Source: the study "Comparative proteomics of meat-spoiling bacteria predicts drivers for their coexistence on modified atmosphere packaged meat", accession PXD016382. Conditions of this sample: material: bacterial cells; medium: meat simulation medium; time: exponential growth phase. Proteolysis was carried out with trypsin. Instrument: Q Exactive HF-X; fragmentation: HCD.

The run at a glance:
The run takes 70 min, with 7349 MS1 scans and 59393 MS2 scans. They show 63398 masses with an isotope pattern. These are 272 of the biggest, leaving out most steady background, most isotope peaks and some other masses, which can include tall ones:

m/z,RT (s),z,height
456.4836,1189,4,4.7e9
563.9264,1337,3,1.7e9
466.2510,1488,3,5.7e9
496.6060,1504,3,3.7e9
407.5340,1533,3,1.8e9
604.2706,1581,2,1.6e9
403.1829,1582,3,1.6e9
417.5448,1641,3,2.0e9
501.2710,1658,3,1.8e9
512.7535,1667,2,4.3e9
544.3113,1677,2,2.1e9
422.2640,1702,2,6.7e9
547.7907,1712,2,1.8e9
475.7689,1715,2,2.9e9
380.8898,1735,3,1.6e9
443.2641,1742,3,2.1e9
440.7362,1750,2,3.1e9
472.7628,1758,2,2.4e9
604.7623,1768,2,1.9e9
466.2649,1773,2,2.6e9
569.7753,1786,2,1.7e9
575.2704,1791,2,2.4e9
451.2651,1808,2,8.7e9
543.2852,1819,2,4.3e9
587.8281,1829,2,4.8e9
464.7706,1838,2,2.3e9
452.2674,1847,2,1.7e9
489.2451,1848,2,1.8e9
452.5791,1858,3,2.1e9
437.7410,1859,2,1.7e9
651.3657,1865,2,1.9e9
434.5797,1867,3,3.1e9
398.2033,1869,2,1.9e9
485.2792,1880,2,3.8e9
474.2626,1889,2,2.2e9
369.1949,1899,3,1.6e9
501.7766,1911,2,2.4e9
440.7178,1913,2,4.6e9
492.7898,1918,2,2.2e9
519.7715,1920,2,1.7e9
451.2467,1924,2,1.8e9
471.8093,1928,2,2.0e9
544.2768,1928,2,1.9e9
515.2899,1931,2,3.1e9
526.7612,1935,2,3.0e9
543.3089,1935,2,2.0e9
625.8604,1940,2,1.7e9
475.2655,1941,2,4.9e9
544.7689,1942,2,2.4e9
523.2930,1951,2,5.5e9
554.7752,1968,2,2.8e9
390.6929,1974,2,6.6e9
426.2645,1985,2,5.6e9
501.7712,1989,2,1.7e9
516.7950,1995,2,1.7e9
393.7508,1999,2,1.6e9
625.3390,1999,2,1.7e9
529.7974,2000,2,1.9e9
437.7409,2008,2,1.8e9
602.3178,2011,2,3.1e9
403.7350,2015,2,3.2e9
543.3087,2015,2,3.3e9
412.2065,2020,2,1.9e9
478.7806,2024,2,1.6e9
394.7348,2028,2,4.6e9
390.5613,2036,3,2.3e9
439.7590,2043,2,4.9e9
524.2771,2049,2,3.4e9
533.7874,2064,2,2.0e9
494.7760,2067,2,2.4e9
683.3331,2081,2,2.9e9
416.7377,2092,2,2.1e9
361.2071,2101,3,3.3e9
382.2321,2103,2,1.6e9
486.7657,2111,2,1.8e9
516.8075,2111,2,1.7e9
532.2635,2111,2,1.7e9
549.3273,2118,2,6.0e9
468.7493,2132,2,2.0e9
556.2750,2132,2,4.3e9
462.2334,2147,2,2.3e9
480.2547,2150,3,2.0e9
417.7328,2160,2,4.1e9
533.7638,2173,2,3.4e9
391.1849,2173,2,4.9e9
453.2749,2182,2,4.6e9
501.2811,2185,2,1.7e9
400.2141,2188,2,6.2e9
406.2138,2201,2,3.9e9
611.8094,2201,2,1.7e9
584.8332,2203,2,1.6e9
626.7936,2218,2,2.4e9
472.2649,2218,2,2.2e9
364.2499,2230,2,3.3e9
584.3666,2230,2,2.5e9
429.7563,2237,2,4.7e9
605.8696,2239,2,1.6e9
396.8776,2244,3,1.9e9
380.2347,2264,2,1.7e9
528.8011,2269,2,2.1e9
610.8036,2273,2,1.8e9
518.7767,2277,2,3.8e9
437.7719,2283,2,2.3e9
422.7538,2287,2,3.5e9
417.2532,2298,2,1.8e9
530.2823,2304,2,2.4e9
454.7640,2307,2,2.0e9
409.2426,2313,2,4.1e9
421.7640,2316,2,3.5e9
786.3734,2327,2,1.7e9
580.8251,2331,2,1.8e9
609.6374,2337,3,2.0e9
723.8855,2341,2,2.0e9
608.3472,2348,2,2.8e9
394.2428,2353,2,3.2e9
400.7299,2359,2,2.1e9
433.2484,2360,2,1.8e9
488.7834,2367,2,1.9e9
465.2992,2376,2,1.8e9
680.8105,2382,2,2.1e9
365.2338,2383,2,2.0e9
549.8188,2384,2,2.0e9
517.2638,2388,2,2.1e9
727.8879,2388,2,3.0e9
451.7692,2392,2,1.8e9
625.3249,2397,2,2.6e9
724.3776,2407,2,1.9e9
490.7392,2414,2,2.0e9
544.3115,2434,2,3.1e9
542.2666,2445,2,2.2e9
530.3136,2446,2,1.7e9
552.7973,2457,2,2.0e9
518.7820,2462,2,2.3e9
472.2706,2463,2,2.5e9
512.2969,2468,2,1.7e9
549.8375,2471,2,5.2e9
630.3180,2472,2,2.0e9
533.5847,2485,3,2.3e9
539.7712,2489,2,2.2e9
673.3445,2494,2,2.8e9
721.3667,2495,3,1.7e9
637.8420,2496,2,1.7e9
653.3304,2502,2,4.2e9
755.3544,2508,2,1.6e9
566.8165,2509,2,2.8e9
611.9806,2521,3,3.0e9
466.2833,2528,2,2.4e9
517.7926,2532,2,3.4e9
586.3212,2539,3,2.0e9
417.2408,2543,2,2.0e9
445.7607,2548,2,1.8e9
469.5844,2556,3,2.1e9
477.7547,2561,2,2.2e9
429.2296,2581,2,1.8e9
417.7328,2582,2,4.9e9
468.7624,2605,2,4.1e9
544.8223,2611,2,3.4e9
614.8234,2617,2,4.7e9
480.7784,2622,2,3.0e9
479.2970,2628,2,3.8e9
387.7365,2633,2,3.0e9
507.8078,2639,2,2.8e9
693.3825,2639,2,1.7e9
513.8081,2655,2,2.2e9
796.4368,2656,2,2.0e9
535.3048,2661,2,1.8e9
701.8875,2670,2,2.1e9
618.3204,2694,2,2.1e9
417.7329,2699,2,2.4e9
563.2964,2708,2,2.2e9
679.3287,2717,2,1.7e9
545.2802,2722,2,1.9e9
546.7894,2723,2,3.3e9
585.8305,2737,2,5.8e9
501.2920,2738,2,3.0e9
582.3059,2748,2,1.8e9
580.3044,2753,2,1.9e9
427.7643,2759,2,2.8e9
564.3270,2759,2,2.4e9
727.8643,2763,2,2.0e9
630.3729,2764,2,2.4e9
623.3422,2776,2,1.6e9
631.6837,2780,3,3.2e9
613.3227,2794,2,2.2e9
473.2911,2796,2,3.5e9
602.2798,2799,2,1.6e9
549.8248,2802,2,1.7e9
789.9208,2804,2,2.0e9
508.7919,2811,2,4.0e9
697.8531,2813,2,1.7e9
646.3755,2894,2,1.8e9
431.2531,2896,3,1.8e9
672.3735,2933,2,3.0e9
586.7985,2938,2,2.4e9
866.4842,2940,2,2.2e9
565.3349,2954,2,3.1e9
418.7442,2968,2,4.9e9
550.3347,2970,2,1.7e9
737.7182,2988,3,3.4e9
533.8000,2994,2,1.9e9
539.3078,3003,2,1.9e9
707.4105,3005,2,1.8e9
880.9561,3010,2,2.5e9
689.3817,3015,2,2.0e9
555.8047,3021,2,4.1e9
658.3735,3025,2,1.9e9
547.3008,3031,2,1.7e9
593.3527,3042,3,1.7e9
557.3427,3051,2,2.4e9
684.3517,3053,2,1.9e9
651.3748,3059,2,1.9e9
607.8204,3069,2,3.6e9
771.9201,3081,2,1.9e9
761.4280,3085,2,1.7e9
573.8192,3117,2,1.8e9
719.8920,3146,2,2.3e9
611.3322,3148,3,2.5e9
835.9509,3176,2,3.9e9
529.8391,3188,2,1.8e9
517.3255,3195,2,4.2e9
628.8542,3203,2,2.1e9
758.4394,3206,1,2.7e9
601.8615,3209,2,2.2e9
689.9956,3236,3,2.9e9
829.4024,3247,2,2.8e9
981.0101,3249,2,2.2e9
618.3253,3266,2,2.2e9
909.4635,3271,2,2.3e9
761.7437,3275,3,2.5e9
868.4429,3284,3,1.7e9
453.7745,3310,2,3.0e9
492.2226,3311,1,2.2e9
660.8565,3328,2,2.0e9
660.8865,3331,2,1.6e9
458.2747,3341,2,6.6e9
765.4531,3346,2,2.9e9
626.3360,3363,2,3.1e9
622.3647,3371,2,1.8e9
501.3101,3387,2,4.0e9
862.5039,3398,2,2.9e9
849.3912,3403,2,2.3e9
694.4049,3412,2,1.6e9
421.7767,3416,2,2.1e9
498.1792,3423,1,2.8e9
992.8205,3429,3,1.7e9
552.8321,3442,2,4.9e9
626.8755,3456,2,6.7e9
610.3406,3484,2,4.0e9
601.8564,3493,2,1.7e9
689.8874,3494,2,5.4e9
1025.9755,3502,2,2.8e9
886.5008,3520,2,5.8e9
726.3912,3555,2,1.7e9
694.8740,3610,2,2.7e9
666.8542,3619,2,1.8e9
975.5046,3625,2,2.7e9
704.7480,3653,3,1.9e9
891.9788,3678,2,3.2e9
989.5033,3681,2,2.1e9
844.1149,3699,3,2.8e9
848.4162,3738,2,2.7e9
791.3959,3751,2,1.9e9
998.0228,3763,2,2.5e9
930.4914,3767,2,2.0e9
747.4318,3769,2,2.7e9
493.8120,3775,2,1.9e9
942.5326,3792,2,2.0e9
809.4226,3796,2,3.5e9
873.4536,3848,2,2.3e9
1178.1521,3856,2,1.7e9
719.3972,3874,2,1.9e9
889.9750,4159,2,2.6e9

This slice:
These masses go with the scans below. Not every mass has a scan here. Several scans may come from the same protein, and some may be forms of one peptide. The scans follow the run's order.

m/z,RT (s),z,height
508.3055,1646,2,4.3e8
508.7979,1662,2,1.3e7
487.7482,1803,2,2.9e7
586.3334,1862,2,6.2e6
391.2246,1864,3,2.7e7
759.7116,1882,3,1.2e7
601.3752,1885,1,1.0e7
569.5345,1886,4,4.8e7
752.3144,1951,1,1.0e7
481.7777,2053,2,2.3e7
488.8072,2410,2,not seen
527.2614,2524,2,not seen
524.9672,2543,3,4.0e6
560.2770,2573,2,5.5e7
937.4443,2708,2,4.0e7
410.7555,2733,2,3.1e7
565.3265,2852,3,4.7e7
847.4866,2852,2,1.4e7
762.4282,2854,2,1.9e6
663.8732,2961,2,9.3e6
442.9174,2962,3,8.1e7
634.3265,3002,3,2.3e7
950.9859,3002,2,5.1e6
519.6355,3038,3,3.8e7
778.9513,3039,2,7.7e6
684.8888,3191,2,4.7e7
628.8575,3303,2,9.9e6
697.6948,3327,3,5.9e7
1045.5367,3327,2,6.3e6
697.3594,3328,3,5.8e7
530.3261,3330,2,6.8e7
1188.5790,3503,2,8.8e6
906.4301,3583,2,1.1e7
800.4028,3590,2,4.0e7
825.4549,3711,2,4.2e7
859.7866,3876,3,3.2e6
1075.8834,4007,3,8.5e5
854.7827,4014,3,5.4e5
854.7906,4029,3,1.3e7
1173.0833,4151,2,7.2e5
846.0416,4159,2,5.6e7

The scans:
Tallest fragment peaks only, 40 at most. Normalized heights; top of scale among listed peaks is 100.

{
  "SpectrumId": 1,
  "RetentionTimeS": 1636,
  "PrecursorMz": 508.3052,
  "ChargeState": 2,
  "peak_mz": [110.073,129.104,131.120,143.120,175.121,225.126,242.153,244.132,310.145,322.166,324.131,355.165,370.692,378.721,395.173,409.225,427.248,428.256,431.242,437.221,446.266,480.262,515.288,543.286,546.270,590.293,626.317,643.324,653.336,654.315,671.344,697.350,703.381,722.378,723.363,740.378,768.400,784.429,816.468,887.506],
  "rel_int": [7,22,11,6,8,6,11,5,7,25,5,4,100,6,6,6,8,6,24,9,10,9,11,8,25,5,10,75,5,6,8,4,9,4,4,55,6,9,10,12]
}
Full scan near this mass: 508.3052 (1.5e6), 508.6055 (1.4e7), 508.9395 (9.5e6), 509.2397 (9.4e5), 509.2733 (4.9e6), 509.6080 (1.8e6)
Explained peaks: 175.121 y1; 590.293 y5; 703.381 y6; 816.468 y7; 887.506 y8
Likeliest peptide: KAILNTAER 90%

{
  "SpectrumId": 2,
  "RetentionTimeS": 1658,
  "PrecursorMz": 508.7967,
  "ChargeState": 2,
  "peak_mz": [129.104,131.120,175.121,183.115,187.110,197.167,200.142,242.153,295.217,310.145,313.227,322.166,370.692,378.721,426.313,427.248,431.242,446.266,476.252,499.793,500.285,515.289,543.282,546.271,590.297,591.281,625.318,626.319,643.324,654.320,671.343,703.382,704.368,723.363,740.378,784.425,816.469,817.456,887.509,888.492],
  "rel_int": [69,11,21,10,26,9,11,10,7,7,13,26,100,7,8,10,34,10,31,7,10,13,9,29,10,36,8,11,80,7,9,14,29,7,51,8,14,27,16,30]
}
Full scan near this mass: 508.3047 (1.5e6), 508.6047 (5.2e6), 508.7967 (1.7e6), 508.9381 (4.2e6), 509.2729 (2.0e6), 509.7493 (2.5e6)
Against scan 1, the neutral mass is about 0.98 Da heavier. Recurring here: that scan's y1. Shifted by that mass: that scan's y5 to 591.281, y6 to 704.368, y7 to 817.456, y8 to 888.492.
Explained peaks: 175.121 y1; 476.252 y4; 591.281 y5; 704.368 y6; 817.456 y7; 888.492 y8; 200.142 b2; 313.227 b3; 426.313 b4; 183.115 b2-NH3; 295.217 b3-H2O; 499.793 precursor-H2O^2+; 500.285 precursor-NH3^2+
Likeliest peptide: KAILN[Deamidated]TAER 98%

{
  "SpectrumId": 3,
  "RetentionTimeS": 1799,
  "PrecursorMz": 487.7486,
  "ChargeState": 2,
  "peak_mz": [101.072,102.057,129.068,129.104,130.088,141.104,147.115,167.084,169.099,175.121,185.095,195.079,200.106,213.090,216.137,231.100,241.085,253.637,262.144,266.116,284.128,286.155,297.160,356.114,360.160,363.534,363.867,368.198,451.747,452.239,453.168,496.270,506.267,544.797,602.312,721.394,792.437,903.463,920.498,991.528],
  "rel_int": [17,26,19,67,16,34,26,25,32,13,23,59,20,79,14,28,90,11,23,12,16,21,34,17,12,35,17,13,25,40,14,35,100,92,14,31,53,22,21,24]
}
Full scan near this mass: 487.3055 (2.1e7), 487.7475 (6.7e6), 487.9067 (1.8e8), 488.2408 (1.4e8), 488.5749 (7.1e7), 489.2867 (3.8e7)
Explained peaks: none
Likeliest peptide: no peptide assigned

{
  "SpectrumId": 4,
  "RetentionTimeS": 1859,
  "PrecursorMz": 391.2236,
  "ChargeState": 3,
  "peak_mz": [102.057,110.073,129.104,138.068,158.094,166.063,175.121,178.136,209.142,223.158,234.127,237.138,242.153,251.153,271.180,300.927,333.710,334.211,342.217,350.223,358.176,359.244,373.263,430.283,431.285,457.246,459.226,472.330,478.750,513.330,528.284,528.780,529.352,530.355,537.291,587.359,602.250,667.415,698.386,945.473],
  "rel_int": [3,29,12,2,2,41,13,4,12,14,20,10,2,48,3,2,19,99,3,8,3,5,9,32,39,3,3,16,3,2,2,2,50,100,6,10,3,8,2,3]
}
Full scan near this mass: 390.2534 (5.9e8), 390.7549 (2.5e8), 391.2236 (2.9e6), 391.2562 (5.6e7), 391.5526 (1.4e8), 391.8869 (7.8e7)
Explained peaks: 175.121 y1; 359.244 y3; 472.330 y4; 342.217 b3; 158.094 y1-NH3; 271.180 y2-NH3; 698.386 y6-H2O; 528.284 y9-NH3^2+
Likeliest peptide: VKNNDELAIR 90%

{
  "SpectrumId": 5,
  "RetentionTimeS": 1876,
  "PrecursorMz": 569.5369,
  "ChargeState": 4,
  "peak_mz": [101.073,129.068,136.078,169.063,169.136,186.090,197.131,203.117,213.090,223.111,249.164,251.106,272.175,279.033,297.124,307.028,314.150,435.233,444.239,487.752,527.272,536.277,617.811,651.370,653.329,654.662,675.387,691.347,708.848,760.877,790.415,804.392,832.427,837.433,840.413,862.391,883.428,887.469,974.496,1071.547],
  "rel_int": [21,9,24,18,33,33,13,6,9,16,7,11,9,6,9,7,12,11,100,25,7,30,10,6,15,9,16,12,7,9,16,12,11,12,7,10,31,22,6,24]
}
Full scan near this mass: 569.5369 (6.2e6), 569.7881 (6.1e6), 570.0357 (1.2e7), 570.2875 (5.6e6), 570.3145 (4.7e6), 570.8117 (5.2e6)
Explained peaks: 272.175 y2; 651.370 y5; 837.433 y7; 974.496 y8; 487.752 y8^2+; 1071.547 y9; 536.277 y9^2+; 617.811 y10^2+; 653.329 y11^2+; 760.877 y13^2+; 804.392 y14^2+; 883.428 y16^2+; 654.662 y18^3+; 186.090 b2; 314.150 b3; 527.272 y9-H2O^2+; 708.848 y12-NH3^2+; 169.063 b2-NH3; 297.124 b3-NH3; 169.136 internal PV-CO; 197.131 internal PV; 101.073 immonium Q; 136.078 immonium Y
Likeliest peptide: GQQPVSASSQAYPHGEHEIPR 99%

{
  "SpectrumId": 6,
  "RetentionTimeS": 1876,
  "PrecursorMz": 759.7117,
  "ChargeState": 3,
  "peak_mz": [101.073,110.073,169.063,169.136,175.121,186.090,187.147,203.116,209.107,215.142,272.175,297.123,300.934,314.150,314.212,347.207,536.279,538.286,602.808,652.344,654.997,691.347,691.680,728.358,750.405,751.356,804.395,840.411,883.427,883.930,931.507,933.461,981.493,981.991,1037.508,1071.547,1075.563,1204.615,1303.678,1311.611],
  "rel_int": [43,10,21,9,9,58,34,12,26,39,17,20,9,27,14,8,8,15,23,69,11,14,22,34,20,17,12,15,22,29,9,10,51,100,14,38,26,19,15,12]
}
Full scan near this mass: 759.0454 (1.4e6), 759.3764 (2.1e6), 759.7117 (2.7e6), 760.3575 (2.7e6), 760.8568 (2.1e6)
Explained peaks: 175.121 y1; 272.175 y2; 1071.547 y9; 536.279 y9^2+; 804.395 y14^2+; 883.427 y16^2+; 981.493 y18^2+; 186.090 b2; 314.150 b3; 169.063 b2-NH3; 297.123 b3-NH3; 101.073 immonium Q; 110.073 immonium H; 883.930 y16^2+ isotope; 981.991 y18^2+ isotope
Likeliest peptide: GQQPVSASSQAYPHGEHEIPR selected as M+2 90%

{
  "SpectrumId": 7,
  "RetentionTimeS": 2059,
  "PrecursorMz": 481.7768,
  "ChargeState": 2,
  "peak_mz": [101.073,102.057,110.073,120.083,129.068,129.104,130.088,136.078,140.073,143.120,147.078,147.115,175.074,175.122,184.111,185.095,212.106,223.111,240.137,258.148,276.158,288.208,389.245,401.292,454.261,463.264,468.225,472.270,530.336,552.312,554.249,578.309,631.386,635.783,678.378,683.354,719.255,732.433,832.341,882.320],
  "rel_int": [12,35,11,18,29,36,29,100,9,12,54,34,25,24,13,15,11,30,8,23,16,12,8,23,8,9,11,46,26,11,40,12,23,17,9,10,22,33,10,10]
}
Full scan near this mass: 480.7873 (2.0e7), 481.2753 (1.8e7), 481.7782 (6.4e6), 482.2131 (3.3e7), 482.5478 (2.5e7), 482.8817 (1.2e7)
Explained peaks: 175.122 y1; 288.208 y2; 401.292 y3; 530.336 y4; 631.386 y5; 732.433 y6; 212.106 b2-H2O; 101.073 a1; 472.270 precursor-H2O^2+; 102.057 immonium E
Likeliest peptide: QTTTEILR selected as M+1 99%

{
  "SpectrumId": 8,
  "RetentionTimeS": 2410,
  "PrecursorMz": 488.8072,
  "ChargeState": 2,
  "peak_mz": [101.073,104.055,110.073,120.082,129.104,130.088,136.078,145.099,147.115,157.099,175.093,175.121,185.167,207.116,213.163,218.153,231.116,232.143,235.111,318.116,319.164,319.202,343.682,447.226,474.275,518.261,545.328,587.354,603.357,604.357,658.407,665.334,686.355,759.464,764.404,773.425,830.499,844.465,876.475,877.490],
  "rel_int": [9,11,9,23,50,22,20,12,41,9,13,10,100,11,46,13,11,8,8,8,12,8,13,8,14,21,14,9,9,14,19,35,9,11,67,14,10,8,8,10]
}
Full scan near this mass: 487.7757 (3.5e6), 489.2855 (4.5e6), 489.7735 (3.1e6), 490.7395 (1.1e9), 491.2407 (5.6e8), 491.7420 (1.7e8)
Explained peaks: 147.115 y1; 218.153 y2; 319.202 y3; 545.328 b5; 658.407 b6; 759.464 b7; 830.499 b8; 129.104 y1-H2O; 130.088 y1-NH3; 120.082 immonium F
Likeliest peptide: RFGLAITAK 99%
Probably co-isolated: VIVFAQGDK (2+, m/z 488.78): 213.163 b2; 319.164 y3; 447.226 y4; 518.261 y5; 665.334 y6; 764.404 y7; 877.490 y8

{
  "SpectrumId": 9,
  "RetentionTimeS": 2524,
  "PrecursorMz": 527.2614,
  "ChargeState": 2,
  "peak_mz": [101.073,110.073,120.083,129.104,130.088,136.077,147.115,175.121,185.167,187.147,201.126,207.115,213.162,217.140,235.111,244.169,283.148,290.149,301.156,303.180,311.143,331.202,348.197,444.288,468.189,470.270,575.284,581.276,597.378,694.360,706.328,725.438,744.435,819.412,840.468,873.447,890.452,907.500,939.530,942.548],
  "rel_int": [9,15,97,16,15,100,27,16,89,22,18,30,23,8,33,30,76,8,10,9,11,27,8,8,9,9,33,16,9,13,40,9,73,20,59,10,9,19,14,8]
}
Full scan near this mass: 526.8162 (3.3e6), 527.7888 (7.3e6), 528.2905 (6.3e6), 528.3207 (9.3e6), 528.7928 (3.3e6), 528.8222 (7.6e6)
Explained peaks: 175.121 y1; 290.149 y2; 575.284 y5; 706.328 y6; 819.412 y7; 890.452 y8; 235.111 b2; 348.197 b3; 207.115 a2; 136.077 immonium Y
Likeliest peptide: YAIMGVEDR 99%

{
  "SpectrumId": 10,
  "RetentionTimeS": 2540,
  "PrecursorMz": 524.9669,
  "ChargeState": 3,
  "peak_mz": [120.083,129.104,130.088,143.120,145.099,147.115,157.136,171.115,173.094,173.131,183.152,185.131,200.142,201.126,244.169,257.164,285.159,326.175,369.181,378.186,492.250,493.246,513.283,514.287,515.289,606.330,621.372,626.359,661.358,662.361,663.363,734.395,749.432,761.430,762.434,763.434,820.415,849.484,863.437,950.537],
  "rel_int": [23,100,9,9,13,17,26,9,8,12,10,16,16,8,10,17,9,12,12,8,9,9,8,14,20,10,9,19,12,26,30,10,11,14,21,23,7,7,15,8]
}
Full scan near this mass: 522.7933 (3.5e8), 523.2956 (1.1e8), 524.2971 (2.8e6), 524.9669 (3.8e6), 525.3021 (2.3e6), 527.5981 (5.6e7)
Explained peaks: 147.115 y1; 621.372 y5; 749.432 y6; 173.094 b2; 626.359 b6; 129.104 y1-H2O; 130.088 y1-NH3; 145.099 a2
Likeliest peptide: TAKPIDPTQLM[Oxidation]TLK 90%

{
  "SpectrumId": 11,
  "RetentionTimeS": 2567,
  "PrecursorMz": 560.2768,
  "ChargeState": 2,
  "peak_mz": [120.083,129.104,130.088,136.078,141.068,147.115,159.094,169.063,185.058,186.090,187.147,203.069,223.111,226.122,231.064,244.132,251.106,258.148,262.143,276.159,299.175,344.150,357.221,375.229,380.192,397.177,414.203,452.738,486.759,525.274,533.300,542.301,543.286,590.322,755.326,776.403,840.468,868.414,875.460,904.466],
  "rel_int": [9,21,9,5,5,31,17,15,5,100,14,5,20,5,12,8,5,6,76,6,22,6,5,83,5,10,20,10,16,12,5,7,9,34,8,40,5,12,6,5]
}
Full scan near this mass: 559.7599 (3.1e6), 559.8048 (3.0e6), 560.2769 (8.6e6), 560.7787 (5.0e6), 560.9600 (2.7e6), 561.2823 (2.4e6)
Explained peaks: 147.115 y1; 276.159 y2; 375.229 y3; 533.300 y5; 590.322 y6; 776.403 y7; 231.064 b2; 344.150 b3; 129.104 y1-H2O; 130.088 y1-NH3; 258.148 y2-H2O; 357.221 y3-H2O; 380.192 y7-NH3^2+; 203.069 a2; 159.094 immonium W
Likeliest peptide: DDIWGGTVEK 99%

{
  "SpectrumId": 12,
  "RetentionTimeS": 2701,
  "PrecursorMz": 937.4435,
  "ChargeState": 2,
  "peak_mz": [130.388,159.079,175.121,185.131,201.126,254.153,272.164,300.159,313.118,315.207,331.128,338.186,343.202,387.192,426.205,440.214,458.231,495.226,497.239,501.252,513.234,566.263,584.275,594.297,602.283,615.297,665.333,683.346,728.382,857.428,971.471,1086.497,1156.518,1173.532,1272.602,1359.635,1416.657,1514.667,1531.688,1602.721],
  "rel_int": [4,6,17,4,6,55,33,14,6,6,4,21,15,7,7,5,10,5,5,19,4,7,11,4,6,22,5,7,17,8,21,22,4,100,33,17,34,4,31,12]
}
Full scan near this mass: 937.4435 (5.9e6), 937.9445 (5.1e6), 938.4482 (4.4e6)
Explained peaks: 175.121 y1; 338.186 y2; 501.252 y3; 615.297 y4; 728.382 y5; 857.428 y6; 971.471 y7; 1086.497 y8; 1173.532 y9; 1272.602 y10; 1359.635 y11; 1416.657 y12; 1531.688 y13; 1602.721 y14; 159.079 b2; 272.164 b3; 343.202 b4; 458.231 b5; 602.283 b7; 1514.667 y13-NH3; 254.153 b3-H2O; 497.239 b6-H2O; 584.275 b7-H2O; 683.346 b8-H2O; 315.207 a4; 185.131 internal LA; 201.126 internal SL; 300.159 internal LAD; 331.128 internal ADGS; 387.192 internal SLAD
Likeliest peptide: ASLADGSVSDNELNYYR 99%

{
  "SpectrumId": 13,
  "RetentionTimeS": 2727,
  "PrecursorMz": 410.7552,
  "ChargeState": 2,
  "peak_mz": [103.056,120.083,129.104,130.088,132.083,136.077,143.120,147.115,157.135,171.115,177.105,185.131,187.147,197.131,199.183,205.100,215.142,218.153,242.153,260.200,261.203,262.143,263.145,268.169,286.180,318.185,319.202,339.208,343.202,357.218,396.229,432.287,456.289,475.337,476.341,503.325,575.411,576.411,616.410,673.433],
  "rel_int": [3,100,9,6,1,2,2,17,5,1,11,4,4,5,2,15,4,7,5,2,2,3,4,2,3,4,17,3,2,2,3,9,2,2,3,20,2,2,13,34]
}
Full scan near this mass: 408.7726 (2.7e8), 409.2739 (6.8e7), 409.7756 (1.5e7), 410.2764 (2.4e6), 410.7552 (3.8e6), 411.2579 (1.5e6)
Compared with scan 8, this peptide measures about 156.10 Da lighter. Recurring here: that scan's y1, y2 and y3.
Explained peaks: 147.115 y1; 218.153 y2; 319.202 y3; 432.287 y4; 503.325 y5; 616.410 y6; 673.433 y7; 205.100 b2; 318.185 b3; 129.104 y1-H2O; 130.088 y1-NH3; 177.105 a2; 143.120 internal GL-CO; 157.135 internal LA-CO; 171.115 internal GL; 185.131 internal LA; 187.147 internal IT-CO; 197.131 internal IT-H2O; 215.142 internal IT; 242.153 internal GLA; 268.169 internal AIT-H2O; 286.180 internal AIT; 357.218 internal AITA; 120.083 immonium F
Likeliest peptide: FGLAITAK 99%

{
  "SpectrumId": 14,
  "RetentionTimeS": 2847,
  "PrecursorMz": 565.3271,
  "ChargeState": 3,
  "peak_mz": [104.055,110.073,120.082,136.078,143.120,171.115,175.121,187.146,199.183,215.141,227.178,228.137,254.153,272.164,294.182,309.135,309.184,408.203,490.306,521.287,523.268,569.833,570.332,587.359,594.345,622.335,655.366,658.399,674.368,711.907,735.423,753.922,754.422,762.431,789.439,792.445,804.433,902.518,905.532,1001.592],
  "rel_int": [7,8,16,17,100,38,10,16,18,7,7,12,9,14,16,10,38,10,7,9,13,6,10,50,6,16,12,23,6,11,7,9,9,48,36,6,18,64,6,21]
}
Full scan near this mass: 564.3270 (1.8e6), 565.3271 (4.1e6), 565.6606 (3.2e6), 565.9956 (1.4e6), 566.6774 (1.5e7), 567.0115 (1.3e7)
Explained peaks: 175.121 y1; 490.306 y4; 587.359 y5; 294.182 y5^2+; 658.399 y6; 789.439 y7; 902.518 y8; 1001.592 y9; 569.833 y10^2+; 655.366 y12^2+; 711.907 y13^2+; 762.431 y14^2+; 171.115 b2; 272.164 b3; 792.445 b8; 905.532 b9; 570.332 y5-NH3; 753.922 y14-NH3^2+; 254.153 b3-H2O; 143.120 a2; 187.146 internal TL-CO; 215.141 internal TL; 309.135 internal GNH; 408.203 internal GNHV; 104.055 immonium M; 110.073 immonium H; 754.422 y14-NH3^2+ isotope
Likeliest peptide: AVTLGNHVIMAPTTLR 99%

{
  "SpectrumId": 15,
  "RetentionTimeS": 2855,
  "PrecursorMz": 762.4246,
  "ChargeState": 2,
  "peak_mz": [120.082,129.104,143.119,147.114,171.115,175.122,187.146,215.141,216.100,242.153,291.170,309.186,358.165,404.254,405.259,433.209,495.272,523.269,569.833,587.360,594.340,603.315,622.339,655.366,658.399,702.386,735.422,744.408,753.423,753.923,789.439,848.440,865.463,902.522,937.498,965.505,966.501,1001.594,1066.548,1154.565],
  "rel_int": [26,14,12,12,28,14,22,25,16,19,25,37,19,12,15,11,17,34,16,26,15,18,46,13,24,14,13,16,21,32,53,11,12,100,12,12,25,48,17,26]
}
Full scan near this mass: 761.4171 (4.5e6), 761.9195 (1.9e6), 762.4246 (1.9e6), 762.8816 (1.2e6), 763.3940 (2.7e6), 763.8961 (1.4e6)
Relative to scan 14, this peptide measures about 170.12 Da lighter. The two peak together, so the shorter may have broken off the longer in the ion source. Shared peaks include scan 14's y1, y5, y6, y7, y8, y9, y10^2+ and y12^2+. Moved by the same mass: scan 14's b9 to 735.422 (b7 here).
Explained peaks: 175.122 y1; 587.360 y5; 658.399 y6; 789.439 y7; 902.522 y8; 1001.594 y9; 569.833 y10^2+; 655.366 y12^2+; 215.141 b2; 523.269 b5; 622.339 b6; 735.422 b7; 937.498 b9; 848.440 b8-H2O; 187.146 a2; 495.272 a5; 594.340 a6; 753.423 precursor-H2O^2+; 753.923 precursor-NH3^2+; 143.119 internal LG-CO; 171.115 internal LG
Likeliest peptide: TLGNHVIMAPTTLR 90%

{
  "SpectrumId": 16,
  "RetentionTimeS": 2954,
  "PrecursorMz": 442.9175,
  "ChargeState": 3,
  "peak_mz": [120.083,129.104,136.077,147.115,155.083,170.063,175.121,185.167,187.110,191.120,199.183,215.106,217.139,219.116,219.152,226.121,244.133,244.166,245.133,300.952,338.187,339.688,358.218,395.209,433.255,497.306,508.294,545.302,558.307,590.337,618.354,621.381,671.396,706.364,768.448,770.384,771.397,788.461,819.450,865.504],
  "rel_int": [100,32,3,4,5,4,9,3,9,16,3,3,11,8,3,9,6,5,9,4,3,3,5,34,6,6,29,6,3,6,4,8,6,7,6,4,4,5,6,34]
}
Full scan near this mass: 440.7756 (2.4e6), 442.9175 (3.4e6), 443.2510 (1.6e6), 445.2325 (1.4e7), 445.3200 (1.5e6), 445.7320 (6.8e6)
Explained peaks: 175.121 y1; 338.187 y2; 395.209 y3; 508.294 y4; 621.381 y5; 768.448 y6; 865.504 y7; 433.255 y7^2+; 497.306 y8^2+; 590.337 y10^2+; 219.116 b2; 706.364 b6; 819.450 b7; 191.120 a2; 244.133 internal DK; 245.133 internal PF; 358.218 internal PFL; 120.083 immonium F; 136.077 immonium Y
Likeliest peptide: FADKPFLLGYR 99%

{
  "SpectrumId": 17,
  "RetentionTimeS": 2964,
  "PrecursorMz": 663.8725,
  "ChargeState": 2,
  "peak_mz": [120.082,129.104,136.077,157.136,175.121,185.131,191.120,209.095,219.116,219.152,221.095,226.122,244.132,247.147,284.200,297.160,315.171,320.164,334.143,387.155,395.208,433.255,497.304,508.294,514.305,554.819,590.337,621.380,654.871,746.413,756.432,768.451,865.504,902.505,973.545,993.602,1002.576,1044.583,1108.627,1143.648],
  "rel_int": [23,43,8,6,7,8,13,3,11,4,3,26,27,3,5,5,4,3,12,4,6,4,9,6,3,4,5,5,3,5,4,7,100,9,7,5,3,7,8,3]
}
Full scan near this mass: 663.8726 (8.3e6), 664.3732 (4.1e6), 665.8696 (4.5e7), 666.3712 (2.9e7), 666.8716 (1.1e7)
The same neutral mass as scan 16, at another charge and at about the same time. Shared peaks include that scan's y3, y4, y5, y6, y7, y7^2+, y8^2+ and y10^2+.
Explained peaks: 175.121 y1; 395.208 y3; 508.294 y4; 621.380 y5; 768.451 y6; 865.504 y7; 433.255 y7^2+; 993.602 y8; 497.304 y8^2+; 1108.627 y9; 554.819 y9^2+; 590.337 y10^2+; 219.116 b2; 334.143 b3; 191.120 a2; 654.871 precursor-H2O^2+; 221.095 internal GY; 244.132 internal DK; 315.171 internal ADK; 120.082 immonium F; 136.077 immonium Y
Likeliest peptide: FADKPFLLGYR 99%
Probably co-isolated: AIVAAGVEEVTIR (2+, m/z 664.39): 185.131 b2; 284.200 b3; 746.413 y6; 902.505 y8; 973.545 y9; 1044.583 y10; 1143.648 y11

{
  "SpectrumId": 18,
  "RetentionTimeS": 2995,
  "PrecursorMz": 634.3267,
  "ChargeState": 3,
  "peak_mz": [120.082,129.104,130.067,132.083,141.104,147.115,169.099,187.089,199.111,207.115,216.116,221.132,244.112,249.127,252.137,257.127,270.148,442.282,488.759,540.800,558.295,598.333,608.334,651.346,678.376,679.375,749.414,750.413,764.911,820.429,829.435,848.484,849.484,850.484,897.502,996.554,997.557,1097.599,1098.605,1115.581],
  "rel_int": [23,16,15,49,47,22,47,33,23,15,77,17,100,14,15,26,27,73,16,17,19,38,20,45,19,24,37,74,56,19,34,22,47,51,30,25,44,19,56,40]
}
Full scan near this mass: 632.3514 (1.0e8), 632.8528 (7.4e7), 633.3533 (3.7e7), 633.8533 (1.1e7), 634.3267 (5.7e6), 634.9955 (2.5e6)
Explained peaks: 442.282 y4; 1115.581 y10; 558.295 y10^2+; 651.346 y12^2+; 764.911 y15^2+; 829.435 y16^2+; 244.112 b2; 820.429 y16-H2O^2+; 216.116 a2
Likeliest peptide: GWEGGISVSDDDKIPGLR 90%

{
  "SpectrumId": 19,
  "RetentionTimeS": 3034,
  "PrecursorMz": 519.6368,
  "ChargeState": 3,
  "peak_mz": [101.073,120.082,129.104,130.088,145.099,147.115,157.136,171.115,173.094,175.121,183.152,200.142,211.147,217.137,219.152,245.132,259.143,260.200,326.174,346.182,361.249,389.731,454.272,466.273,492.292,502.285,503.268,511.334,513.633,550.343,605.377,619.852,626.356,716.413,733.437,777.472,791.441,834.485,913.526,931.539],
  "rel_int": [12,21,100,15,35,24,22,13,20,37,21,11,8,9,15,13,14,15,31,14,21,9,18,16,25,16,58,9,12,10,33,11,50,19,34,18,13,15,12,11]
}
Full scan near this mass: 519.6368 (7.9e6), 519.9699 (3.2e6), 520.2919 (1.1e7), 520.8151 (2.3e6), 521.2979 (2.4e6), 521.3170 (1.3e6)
Compared with scan 10, the neutral mass is about 15.99 Da lighter. Shared peaks include that scan's b2, b6 and y1. Shifted by that mass: that scan's y5 to 605.377, y6 to 733.437.
Explained peaks: 147.115 y1; 260.200 y2; 361.249 y3; 492.292 y4; 605.377 y5; 733.437 y6; 834.485 y7; 931.539 y8; 466.273 y8^2+; 173.094 b2; 511.334 b5; 626.356 b6; 129.104 y1-H2O; 130.088 y1-NH3; 716.413 y6-NH3; 913.526 y8-H2O; 619.852 y11-H2O^2+; 145.099 a2; 513.633 precursor-H2O^3+; 183.152 internal PI-CO; 200.142 internal AK; 211.147 internal PI; 326.174 internal PID; 346.182 internal LMT; 454.272 internal KPID; 101.073 immonium Q
Likeliest peptide: TAKPIDPTQLMTLK 99%

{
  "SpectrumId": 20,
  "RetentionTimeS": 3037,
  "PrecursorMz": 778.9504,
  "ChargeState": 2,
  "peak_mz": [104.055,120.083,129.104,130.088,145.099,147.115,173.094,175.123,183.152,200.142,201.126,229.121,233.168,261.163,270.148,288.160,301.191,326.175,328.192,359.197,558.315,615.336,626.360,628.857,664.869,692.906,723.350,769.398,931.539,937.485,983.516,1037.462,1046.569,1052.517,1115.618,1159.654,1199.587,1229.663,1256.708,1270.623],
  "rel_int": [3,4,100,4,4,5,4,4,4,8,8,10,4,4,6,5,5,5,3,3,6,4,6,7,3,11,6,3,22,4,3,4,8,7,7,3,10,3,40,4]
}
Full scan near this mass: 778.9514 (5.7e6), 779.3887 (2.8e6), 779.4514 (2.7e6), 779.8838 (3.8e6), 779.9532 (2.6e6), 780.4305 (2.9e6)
The same neutral mass as scan 19, at another charge and at about the same time. The peaks in common include scan 19's b2, b6, y1 and y8.
Explained peaks: 147.115 y1; 931.539 y8; 1046.569 y9; 1159.654 y10; 1256.708 y11; 628.857 y11^2+; 692.906 y12^2+; 173.094 b2; 301.191 b3; 626.360 b6; 129.104 y1-H2O; 130.088 y1-NH3; 145.099 a2; 326.175 internal PID; 104.055 immonium M
Likeliest peptide: TAKPIDPTQLMTLK 90%
Probably co-isolated: SSLAFDTLYAEGQR (2+, m/z 779.39): 288.160 b3; 359.197 b4; 723.350 y6; 937.485 y8; 1052.517 y9; 1199.587 y10; 1270.623 y11

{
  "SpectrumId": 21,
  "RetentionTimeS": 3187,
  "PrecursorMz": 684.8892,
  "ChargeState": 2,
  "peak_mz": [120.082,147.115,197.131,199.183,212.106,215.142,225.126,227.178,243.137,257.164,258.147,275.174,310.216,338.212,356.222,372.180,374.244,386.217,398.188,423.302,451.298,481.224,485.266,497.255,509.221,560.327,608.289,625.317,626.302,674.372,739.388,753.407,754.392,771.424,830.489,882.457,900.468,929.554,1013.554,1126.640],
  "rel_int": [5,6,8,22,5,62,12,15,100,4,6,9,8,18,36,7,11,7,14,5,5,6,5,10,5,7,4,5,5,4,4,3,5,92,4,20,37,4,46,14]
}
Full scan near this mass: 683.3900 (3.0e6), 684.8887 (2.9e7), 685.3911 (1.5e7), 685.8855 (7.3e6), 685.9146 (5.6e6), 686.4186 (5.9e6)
Explained peaks: 147.115 y1; 275.174 y2; 374.244 y3; 560.327 y4; 674.372 y5; 771.424 y6; 386.217 y6^2+; 900.468 y7; 1013.554 y8; 1126.640 y9; 243.137 b2; 356.222 b3; 257.164 y2-H2O; 258.147 y2-NH3; 754.392 y6-NH3; 882.457 y7-H2O; 225.126 b2-H2O; 338.212 b3-H2O; 451.298 b4-H2O; 215.142 a2; 199.183 internal LI-CO; 212.106 internal PN; 227.178 internal LI; 398.188 internal PNW; 497.255 internal PNWV; 625.317 internal PNWVQ
Likeliest peptide: ELIIEPNWVQK 99%

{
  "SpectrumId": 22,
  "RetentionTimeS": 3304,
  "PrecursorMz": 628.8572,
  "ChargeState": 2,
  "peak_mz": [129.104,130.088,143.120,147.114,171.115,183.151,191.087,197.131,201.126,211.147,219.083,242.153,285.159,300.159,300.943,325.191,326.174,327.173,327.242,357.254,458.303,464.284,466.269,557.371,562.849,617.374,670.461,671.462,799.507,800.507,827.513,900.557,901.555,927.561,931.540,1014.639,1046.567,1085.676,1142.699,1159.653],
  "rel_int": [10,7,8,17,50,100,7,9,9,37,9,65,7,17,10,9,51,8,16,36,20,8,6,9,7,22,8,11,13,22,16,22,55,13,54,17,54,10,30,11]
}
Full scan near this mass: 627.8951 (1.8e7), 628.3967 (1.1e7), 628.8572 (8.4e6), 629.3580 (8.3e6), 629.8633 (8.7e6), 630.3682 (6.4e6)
Relative to scan 20, the neutral mass is about 300.19 Da lighter. Recurring here: scan 20's y1, y8, y9 and y10. Shifted by that mass: scan 20's b6 to 326.174 (b3 here).
Explained peaks: 147.114 y1; 931.540 y8; 466.269 y8^2+; 1046.567 y9; 1159.653 y10; 211.147 b2; 326.174 b3; 129.104 y1-H2O; 130.088 y1-NH3; 183.151 a2
Likeliest peptide: PIDPTQLMTLK 80% / something unlisted 20%

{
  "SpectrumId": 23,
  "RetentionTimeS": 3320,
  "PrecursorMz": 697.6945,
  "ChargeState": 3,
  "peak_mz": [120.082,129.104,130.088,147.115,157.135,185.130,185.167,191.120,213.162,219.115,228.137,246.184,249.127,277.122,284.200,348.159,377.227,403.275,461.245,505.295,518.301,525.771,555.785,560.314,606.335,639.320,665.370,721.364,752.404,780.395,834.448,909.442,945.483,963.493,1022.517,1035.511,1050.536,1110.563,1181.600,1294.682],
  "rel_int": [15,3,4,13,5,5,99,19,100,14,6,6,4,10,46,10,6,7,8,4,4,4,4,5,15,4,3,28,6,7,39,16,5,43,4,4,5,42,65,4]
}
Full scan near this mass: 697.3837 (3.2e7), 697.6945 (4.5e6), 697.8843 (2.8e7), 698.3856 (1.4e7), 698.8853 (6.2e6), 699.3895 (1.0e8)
Explained peaks: 147.115 y1; 518.301 y5; 665.370 y6; 780.395 y7; 909.442 y8; 1022.517 y9; 185.130 b2; 639.320 b6; 752.404 b7; 129.104 y1-H2O; 130.088 y1-NH3; 1050.536 b10-H2O; 525.771 b10-H2O^2+; 963.493 b18-H2O^2+; 157.135 a2; 120.082 immonium F
Likeliest peptide: ALTHSEISQTIEDFAQATK selected as M+1 99%

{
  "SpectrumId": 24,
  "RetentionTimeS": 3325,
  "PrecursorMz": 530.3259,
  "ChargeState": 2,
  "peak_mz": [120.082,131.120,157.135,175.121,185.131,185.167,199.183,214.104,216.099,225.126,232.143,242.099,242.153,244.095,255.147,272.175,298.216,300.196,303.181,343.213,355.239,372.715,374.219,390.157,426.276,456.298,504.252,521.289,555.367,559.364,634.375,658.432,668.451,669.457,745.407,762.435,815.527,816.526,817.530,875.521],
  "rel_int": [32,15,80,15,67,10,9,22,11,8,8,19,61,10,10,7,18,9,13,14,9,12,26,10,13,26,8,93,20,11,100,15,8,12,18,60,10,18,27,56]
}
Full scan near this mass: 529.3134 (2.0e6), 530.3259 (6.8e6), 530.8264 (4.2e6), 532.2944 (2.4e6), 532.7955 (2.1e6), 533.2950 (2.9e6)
Explained peaks: 175.121 y1; 232.143 y2; 303.181 y3; 374.219 y4; 521.289 y5; 634.375 y6; 762.435 y7; 875.521 y8; 185.131 b2; 298.216 b3; 426.276 b4; 745.407 y7-NH3; 157.135 a2; 242.153 internal LQ; 355.239 internal ILQ; 120.082 immonium F
Likeliest peptide: AILQIFAAGR 99%

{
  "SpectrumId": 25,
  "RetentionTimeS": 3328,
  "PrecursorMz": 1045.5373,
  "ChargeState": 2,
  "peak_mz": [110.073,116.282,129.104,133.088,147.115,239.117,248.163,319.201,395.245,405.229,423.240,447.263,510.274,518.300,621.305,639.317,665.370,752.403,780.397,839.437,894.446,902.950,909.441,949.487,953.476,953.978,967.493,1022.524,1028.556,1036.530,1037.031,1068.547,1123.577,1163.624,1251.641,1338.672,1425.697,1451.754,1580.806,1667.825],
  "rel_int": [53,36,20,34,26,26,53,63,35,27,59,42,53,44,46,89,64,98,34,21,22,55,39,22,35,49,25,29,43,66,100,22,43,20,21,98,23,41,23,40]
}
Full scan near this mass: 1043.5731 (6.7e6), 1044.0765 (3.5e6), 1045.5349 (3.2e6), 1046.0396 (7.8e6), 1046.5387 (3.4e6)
Explained peaks: 147.115 y1; 248.163 y2; 319.201 y3; 447.263 y4; 518.300 y5; 665.370 y6; 780.397 y7; 909.441 y8; 1022.524 y9; 1123.577 y10; 1251.641 y11; 1338.672 y12; 1451.754 y13; 1580.806 y14; 1667.825 y15; 902.950 y16^2+; 953.476 y17^2+; 423.240 b4; 510.274 b5; 639.317 b6; 752.403 b7; 839.437 b8; 967.493 b9; 1068.547 b10; 1425.697 b13; 129.104 y1-H2O; 894.446 y16-NH3^2+; 405.229 b4-H2O; 621.305 b6-H2O; 949.487 b9-H2O; 1163.624 b11-H2O; 395.245 a4; 1036.530 precursor-H2O^2+; 1037.031 precursor-NH3^2+; 239.117 internal TH; 110.073 immonium H; 953.978 y17^2+ isotope
Likeliest peptide: ALTHSEISQTIEDFAQATK 99%

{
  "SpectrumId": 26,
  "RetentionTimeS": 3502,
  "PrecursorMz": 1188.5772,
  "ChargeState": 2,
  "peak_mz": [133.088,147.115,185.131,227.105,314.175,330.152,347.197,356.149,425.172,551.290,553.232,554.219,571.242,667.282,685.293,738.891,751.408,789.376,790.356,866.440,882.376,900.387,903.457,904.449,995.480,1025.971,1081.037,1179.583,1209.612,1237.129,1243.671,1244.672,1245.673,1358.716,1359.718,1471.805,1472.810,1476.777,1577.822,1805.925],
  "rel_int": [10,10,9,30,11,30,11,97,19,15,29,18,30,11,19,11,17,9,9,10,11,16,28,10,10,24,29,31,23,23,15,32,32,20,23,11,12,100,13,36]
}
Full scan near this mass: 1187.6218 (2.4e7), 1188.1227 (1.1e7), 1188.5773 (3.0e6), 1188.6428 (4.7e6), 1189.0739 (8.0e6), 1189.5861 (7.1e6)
Explained peaks: 147.115 y1; 347.197 y3; 551.290 y5; 751.408 y7; 866.440 y8; 995.480 y9; 1209.612 y11; 1476.777 y14; 738.891 y14^2+; 1577.822 y15; 1805.925 y17; 903.457 y17^2+; 1081.037 y20^2+; 571.242 b5; 900.387 b8; 425.172 b4-NH3; 553.232 b5-H2O; 554.219 b5-NH3; 882.376 b8-H2O; 1179.583 precursor-H2O^2+; 227.105 internal PE; 330.152 internal PMT; 356.149 internal PEE; 685.293 internal PEEPMT
Likeliest peptide: QSPEEPMTPGITLEDSLGFAEK 90%

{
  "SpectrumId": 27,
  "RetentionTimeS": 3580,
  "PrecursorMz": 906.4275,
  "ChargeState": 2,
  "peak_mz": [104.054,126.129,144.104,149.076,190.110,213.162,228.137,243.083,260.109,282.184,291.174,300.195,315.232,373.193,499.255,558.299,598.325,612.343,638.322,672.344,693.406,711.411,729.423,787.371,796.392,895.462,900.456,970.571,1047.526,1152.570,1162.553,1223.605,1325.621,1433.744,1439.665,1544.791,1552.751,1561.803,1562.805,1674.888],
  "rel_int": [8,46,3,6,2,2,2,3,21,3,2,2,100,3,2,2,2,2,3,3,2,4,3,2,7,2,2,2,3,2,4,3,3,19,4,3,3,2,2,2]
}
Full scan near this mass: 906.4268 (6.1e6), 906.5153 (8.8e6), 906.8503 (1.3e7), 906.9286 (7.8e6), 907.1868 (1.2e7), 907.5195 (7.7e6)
Explained peaks: 558.299 y4; 672.344 y5; 787.371 y6; 900.456 y7; 1047.526 y8; 1162.553 y9; 1325.621 y10; 1439.665 y11; 1552.751 y12; 260.109 b2; 373.193 b3; 243.083 b2-NH3; 104.054 immonium M
Likeliest peptide: MQINYDFLDNYTFK 99%

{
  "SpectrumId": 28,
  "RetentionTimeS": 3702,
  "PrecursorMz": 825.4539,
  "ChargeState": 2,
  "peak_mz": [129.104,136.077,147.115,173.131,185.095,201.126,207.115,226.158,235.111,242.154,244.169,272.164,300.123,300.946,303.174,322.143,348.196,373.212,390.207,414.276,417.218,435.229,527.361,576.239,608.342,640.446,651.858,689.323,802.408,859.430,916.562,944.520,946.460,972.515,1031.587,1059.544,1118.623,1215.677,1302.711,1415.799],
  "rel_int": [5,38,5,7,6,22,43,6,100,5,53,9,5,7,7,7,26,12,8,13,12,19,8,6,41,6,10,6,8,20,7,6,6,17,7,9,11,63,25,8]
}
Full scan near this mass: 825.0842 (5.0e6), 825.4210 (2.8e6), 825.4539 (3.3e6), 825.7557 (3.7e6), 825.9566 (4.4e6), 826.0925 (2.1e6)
Explained peaks: 147.115 y1; 244.169 y2; 414.276 y4; 527.361 y5; 640.446 y6; 916.562 y8; 1031.587 y9; 1118.623 y10; 1215.677 y11; 608.342 y11^2+; 1302.711 y12; 651.858 y12^2+; 1415.799 y13; 235.111 b2; 348.196 b3; 435.229 b4; 129.104 y1-H2O; 226.158 y2-H2O; 417.218 b4-H2O; 207.115 a2; 173.131 internal LS-CO; 185.095 internal SP; 201.126 internal LS; 272.164 internal ALS; 300.123 internal PSD; 390.207 internal FEL; 576.239 internal PSDFE; 689.323 internal PSDFEL; 136.077 immonium Y
Likeliest peptide: YALSPSDFELLGIPK 99%

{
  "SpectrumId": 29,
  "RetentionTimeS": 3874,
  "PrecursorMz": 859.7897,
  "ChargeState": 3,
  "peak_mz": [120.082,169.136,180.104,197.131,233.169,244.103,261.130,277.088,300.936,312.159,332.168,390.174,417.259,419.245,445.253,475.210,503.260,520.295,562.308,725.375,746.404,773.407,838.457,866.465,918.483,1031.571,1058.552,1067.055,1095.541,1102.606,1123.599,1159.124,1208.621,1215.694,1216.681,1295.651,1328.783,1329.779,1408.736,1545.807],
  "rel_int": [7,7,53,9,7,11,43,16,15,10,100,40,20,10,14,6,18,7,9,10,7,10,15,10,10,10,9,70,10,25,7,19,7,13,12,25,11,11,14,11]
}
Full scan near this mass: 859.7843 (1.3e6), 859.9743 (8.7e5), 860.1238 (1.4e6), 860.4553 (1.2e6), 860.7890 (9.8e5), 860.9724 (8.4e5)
Explained peaks: 419.245 y3; 520.295 y4; 866.465 y7; 1095.541 y9; 1208.621 y10; 1295.651 y11; 1408.736 y12; 1545.807 y13; 773.407 y13^2+; 1067.055 y18^2+; 1123.599 y19^2+; 1159.124 y20^2+; 261.130 b2; 332.168 b3; 445.253 b4; 1058.552 y18-NH3^2+; 197.131 b2-CH4SO; 417.259 a4; 838.457 precursor-CH4SO^3+; 312.159 internal PVD; 725.375 internal PVDYLH; 120.082 immonium F
Likeliest peptide: LM[Oxidation]ALPVDYLHLSLNDAFQTPFR 99%

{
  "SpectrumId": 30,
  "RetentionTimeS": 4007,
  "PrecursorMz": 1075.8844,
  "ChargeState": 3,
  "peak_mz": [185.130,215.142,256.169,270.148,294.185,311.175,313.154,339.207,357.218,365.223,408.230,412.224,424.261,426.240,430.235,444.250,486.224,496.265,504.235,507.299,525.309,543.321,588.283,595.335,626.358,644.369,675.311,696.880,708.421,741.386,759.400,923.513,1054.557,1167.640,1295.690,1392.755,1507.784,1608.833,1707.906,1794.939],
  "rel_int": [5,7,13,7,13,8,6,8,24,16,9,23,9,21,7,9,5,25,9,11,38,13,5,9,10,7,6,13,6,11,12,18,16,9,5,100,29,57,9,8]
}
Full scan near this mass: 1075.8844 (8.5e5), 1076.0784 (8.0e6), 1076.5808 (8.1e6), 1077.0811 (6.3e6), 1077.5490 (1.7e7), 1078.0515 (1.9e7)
Explained peaks: 588.283 y5; 675.311 y6; 185.130 b2
Likeliest peptide: AILAGFDGIELHGANLYLMQQFFSPDSNR selected as M+1 40% / something unlisted 60%

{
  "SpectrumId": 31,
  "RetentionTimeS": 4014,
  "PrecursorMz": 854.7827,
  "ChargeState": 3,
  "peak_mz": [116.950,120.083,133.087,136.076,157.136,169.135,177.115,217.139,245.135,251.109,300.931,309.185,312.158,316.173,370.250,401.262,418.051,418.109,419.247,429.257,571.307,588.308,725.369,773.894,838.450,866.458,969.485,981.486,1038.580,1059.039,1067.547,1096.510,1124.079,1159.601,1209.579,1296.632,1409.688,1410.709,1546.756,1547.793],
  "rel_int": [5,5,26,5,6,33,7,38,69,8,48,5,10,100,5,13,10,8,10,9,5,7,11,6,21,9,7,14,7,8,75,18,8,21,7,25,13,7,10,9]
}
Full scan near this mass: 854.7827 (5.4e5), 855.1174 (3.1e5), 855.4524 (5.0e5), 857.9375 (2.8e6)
Explained peaks: 419.247 y3; 866.458 y7; 981.486 y8; 1096.510 y9; 1209.579 y10; 1296.632 y11; 1409.688 y12; 1546.756 y13; 773.894 y13^2+; 969.485 y16^2+; 1067.547 y18^2+; 1124.079 y19^2+; 1159.601 y20^2+; 245.135 b2; 316.173 b3; 429.257 b4; 1059.039 y18-NH3^2+; 217.139 a2; 401.262 a4; 312.158 internal PVD; 588.308 internal PVDYL; 725.369 internal PVDYLH; 120.083 immonium F; 136.076 immonium Y
Likeliest peptide: LMALPVDYLHLSLN[Deamidated]DAFQTPFR 99%

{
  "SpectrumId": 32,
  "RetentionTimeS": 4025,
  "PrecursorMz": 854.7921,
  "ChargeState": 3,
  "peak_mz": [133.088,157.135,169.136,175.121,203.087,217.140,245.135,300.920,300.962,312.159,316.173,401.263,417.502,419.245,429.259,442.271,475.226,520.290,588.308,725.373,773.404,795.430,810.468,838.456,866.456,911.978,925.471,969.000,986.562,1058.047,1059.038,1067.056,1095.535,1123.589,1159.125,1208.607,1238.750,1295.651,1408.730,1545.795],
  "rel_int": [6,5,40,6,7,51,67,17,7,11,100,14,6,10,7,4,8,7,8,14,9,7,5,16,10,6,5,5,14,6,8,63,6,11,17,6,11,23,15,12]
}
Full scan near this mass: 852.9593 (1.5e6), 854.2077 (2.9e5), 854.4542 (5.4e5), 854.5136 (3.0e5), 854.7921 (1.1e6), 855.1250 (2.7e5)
Explained peaks: 175.121 y1; 419.245 y3; 520.290 y4; 795.430 y6; 866.456 y7; 1095.535 y9; 1208.607 y10; 1295.651 y11; 1408.730 y12; 1545.795 y13; 773.404 y13^2+; 969.000 y16^2+; 1067.056 y18^2+; 1123.589 y19^2+; 1159.125 y20^2+; 245.135 b2; 316.173 b3; 429.259 b4; 1058.047 y18-H2O^2+; 217.140 a2; 401.263 a4; 203.087 internal MA; 312.159 internal PVD; 475.226 internal PVDY; 588.308 internal PVDYL; 725.373 internal PVDYLH
Likeliest peptide: LMALPVDYLHLSLNDAFQTPFR selected as M+1 99%

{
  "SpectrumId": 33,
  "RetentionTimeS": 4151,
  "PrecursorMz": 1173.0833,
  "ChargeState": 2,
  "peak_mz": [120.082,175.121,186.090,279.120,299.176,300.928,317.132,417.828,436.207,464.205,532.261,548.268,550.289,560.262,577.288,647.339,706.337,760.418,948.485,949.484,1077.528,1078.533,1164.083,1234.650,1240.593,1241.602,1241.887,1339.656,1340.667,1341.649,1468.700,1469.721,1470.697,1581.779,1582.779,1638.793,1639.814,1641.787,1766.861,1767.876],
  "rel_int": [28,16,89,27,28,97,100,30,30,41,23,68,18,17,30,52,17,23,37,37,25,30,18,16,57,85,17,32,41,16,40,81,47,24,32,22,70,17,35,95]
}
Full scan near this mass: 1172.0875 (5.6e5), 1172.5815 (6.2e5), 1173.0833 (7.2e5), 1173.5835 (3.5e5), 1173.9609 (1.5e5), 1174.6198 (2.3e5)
Explained peaks: 175.121 y1; 548.268 y5; 647.339 y6; 760.418 y7; 948.485 y9; 1077.528 y10; 1240.593 y11; 1339.656 y12; 1468.700 y13; 1581.779 y14; 1638.793 y15; 1766.861 y17; 186.090 b2; 317.132 b3; 464.205 b4; 577.288 b5; 560.262 b5-NH3; 436.207 a4; 279.120 internal MF; 299.176 internal IGAG; 120.082 immonium F; 949.484 y9 isotope; 1078.533 y10 isotope; 1241.602 y11 isotope; 1340.667 y12 isotope; 1582.779 y14 isotope; 1767.876 y17 isotope
Likeliest peptide: GQMFIGAGIEVYEGMIVGMNAR selected as M+2 99%

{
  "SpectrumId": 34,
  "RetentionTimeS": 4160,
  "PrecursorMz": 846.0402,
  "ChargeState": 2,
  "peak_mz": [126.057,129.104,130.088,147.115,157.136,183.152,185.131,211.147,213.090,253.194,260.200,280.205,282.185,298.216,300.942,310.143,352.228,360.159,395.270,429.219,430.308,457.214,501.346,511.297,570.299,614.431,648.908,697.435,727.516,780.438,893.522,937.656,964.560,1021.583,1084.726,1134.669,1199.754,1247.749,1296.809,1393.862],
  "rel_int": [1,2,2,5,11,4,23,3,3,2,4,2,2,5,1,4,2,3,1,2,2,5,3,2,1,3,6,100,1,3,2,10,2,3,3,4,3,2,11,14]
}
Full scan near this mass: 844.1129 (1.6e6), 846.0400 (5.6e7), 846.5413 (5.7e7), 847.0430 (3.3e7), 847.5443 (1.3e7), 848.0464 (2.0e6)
Explained peaks: 147.115 y1; 260.200 y2; 430.308 y4; 501.346 y5; 614.431 y6; 727.516 y7; 937.656 y9; 1084.726 y10; 1199.754 y11; 1296.809 y12; 648.908 y12^2+; 1393.862 y13; 697.435 y13^2+; 185.131 b2; 298.216 b3; 395.270 b4; 964.560 b9; 129.104 y1-H2O; 130.088 y1-NH3; 280.205 b3-H2O; 157.136 a2; 183.152 internal LP-CO; 211.147 internal LP; 213.090 internal PD; 310.143 internal PPD; 360.159 internal PDF; 457.214 internal PPDF; 570.299 internal PDFPL
Likeliest peptide: AILPPDFPLIIAGLLK 99%

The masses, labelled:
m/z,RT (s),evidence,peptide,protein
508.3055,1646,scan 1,KAILNTAER,typA
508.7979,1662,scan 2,KAILN[Deamidated]TAER,typA
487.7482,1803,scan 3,unknown,-
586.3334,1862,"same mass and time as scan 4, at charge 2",VKNNDELAIR,NADH-dependent flavin oxidoreductase (A0A9Q3SXV0)
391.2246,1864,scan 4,VKNNDELAIR,NADH-dependent flavin oxidoreductase (A0A9Q3SXV0)
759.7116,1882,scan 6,GQQPVSASSQAYPHGEHEIPR selected as M+2,NADH-dependent flavin oxidoreductase (A0A9Q3SXV0)
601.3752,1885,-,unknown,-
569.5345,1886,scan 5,GQQPVSASSQAYPHGEHEIPR,NADH-dependent flavin oxidoreductase (A0A9Q3SXV0)
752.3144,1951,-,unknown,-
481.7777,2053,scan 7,QTTTEILR selected as M+1,NADH-dependent flavin oxidoreductase (A0A9Q3SXV0)
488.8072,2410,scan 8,RFGLAITAK,NADH-dependent flavin oxidoreductase (A0A9Q3SXV0)
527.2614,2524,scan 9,YAIMGVEDR,typA
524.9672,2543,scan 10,TAKPIDPTQLM[Oxidation]TLK,NADH-dependent flavin oxidoreductase (A0A9Q3SXV0)
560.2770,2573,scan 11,DDIWGGTVEK,NADH-dependent flavin oxidoreductase (A0A9Q3SXV0)
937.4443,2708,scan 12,ASLADGSVSDNELNYYR,NADH-dependent flavin oxidoreductase (A0A9Q3SXV0)
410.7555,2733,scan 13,FGLAITAK,NADH-dependent flavin oxidoreductase (A0A9Q3SXV0)
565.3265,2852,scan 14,AVTLGNHVIMAPTTLR,NADH-dependent flavin oxidoreductase (A0A9Q3SXV0)
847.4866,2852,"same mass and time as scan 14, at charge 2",AVTLGNHVIMAPTTLR,NADH-dependent flavin oxidoreductase (A0A9Q3SXV0)
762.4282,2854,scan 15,TLGNHVIMAPTTLR,NADH-dependent flavin oxidoreductase (A0A9Q3SXV0)
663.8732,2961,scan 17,FADKPFLLGYR,NADH-dependent flavin oxidoreductase (A0A9Q3SXV0)
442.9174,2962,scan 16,FADKPFLLGYR,NADH-dependent flavin oxidoreductase (A0A9Q3SXV0)
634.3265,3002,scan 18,GWEGGISVSDDDKIPGLR,NADH-dependent flavin oxidoreductase (A0A9Q3SXV0)
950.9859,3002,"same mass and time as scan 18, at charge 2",GWEGGISVSDDDKIPGLR,NADH-dependent flavin oxidoreductase (A0A9Q3SXV0)
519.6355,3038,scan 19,TAKPIDPTQLMTLK,NADH-dependent flavin oxidoreductase (A0A9Q3SXV0)
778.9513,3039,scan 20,TAKPIDPTQLMTLK,NADH-dependent flavin oxidoreductase (A0A9Q3SXV0)
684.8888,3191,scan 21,ELIIEPNWVQK,NADH-dependent flavin oxidoreductase (A0A9Q3SXV0)
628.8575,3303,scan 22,PIDPTQLMTLK (uncertain),"NADH-dependent flavin oxidoreductase (A0A9Q3SXV0), if the peptide is right"
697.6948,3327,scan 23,ALTHSEISQTIEDFAQATK selected as M+1,NADH-dependent flavin oxidoreductase (A0A9Q3SXV0)
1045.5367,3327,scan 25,ALTHSEISQTIEDFAQATK,NADH-dependent flavin oxidoreductase (A0A9Q3SXV0)
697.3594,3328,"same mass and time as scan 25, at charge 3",ALTHSEISQTIEDFAQATK,NADH-dependent flavin oxidoreductase (A0A9Q3SXV0)
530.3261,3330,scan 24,AILQIFAAGR,NADH-dependent flavin oxidoreductase (A0A9Q3SXV0)
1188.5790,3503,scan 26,QSPEEPMTPGITLEDSLGFAEK,NADH-dependent flavin oxidoreductase (A0A9Q3SXV0)
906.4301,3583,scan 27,MQINYDFLDNYTFK,NADH-dependent flavin oxidoreductase (A0A9Q3SXV0)
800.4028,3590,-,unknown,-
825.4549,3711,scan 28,YALSPSDFELLGIPK,NADH-dependent flavin oxidoreductase (A0A9Q3SXV0)
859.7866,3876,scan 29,LM[Oxidation]ALPVDYLHLSLNDAFQTPFR,NADH-dependent flavin oxidoreductase (A0A9Q3SXV0)
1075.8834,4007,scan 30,AILAGFDGIELHGANLYLMQQFFSPDSNR selected as M+1 (only a guess),"NADH-dependent flavin oxidoreductase (A0A9Q3SXV0), if the peptide is right"
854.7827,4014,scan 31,LMALPVDYLHLSLN[Deamidated]DAFQTPFR,NADH-dependent flavin oxidoreductase (A0A9Q3SXV0)
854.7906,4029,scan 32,LMALPVDYLHLSLNDAFQTPFR selected as M+1,NADH-dependent flavin oxidoreductase (A0A9Q3SXV0)
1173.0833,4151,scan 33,GQMFIGAGIEVYEGMIVGMNAR selected as M+2,typA
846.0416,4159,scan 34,AILPPDFPLIIAGLLK,NADH-dependent flavin oxidoreductase (A0A9Q3SXV0)

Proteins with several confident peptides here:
- Scans 1, 2, 9 and 33: 3 peptides of Large ribosomal subunit assembly factor BipA (typA, A0A9Q3SWS9). These scans cover residues 503-533 and 593-601 of its 613 residues.
- Scans 4, 5, 6, 7, 8, 10, 11, 12, 13, 14, 15, 16, 17, 18, 19, 20, 21, 23, 24, 25, 26, 27, 28, 29, 31, 32 and 34: 20 peptides of NADH-dependent flavin oxidoreductase (C122C_0275, A0A9Q3SXV0). These scans cover residues 1-14, 17-49, 71-88, 101-158, 190-199, 202-210, 218-272, 286-301, 324-359 and 397-410 of its 414 residues. Scans 22 and 30 may belong here too.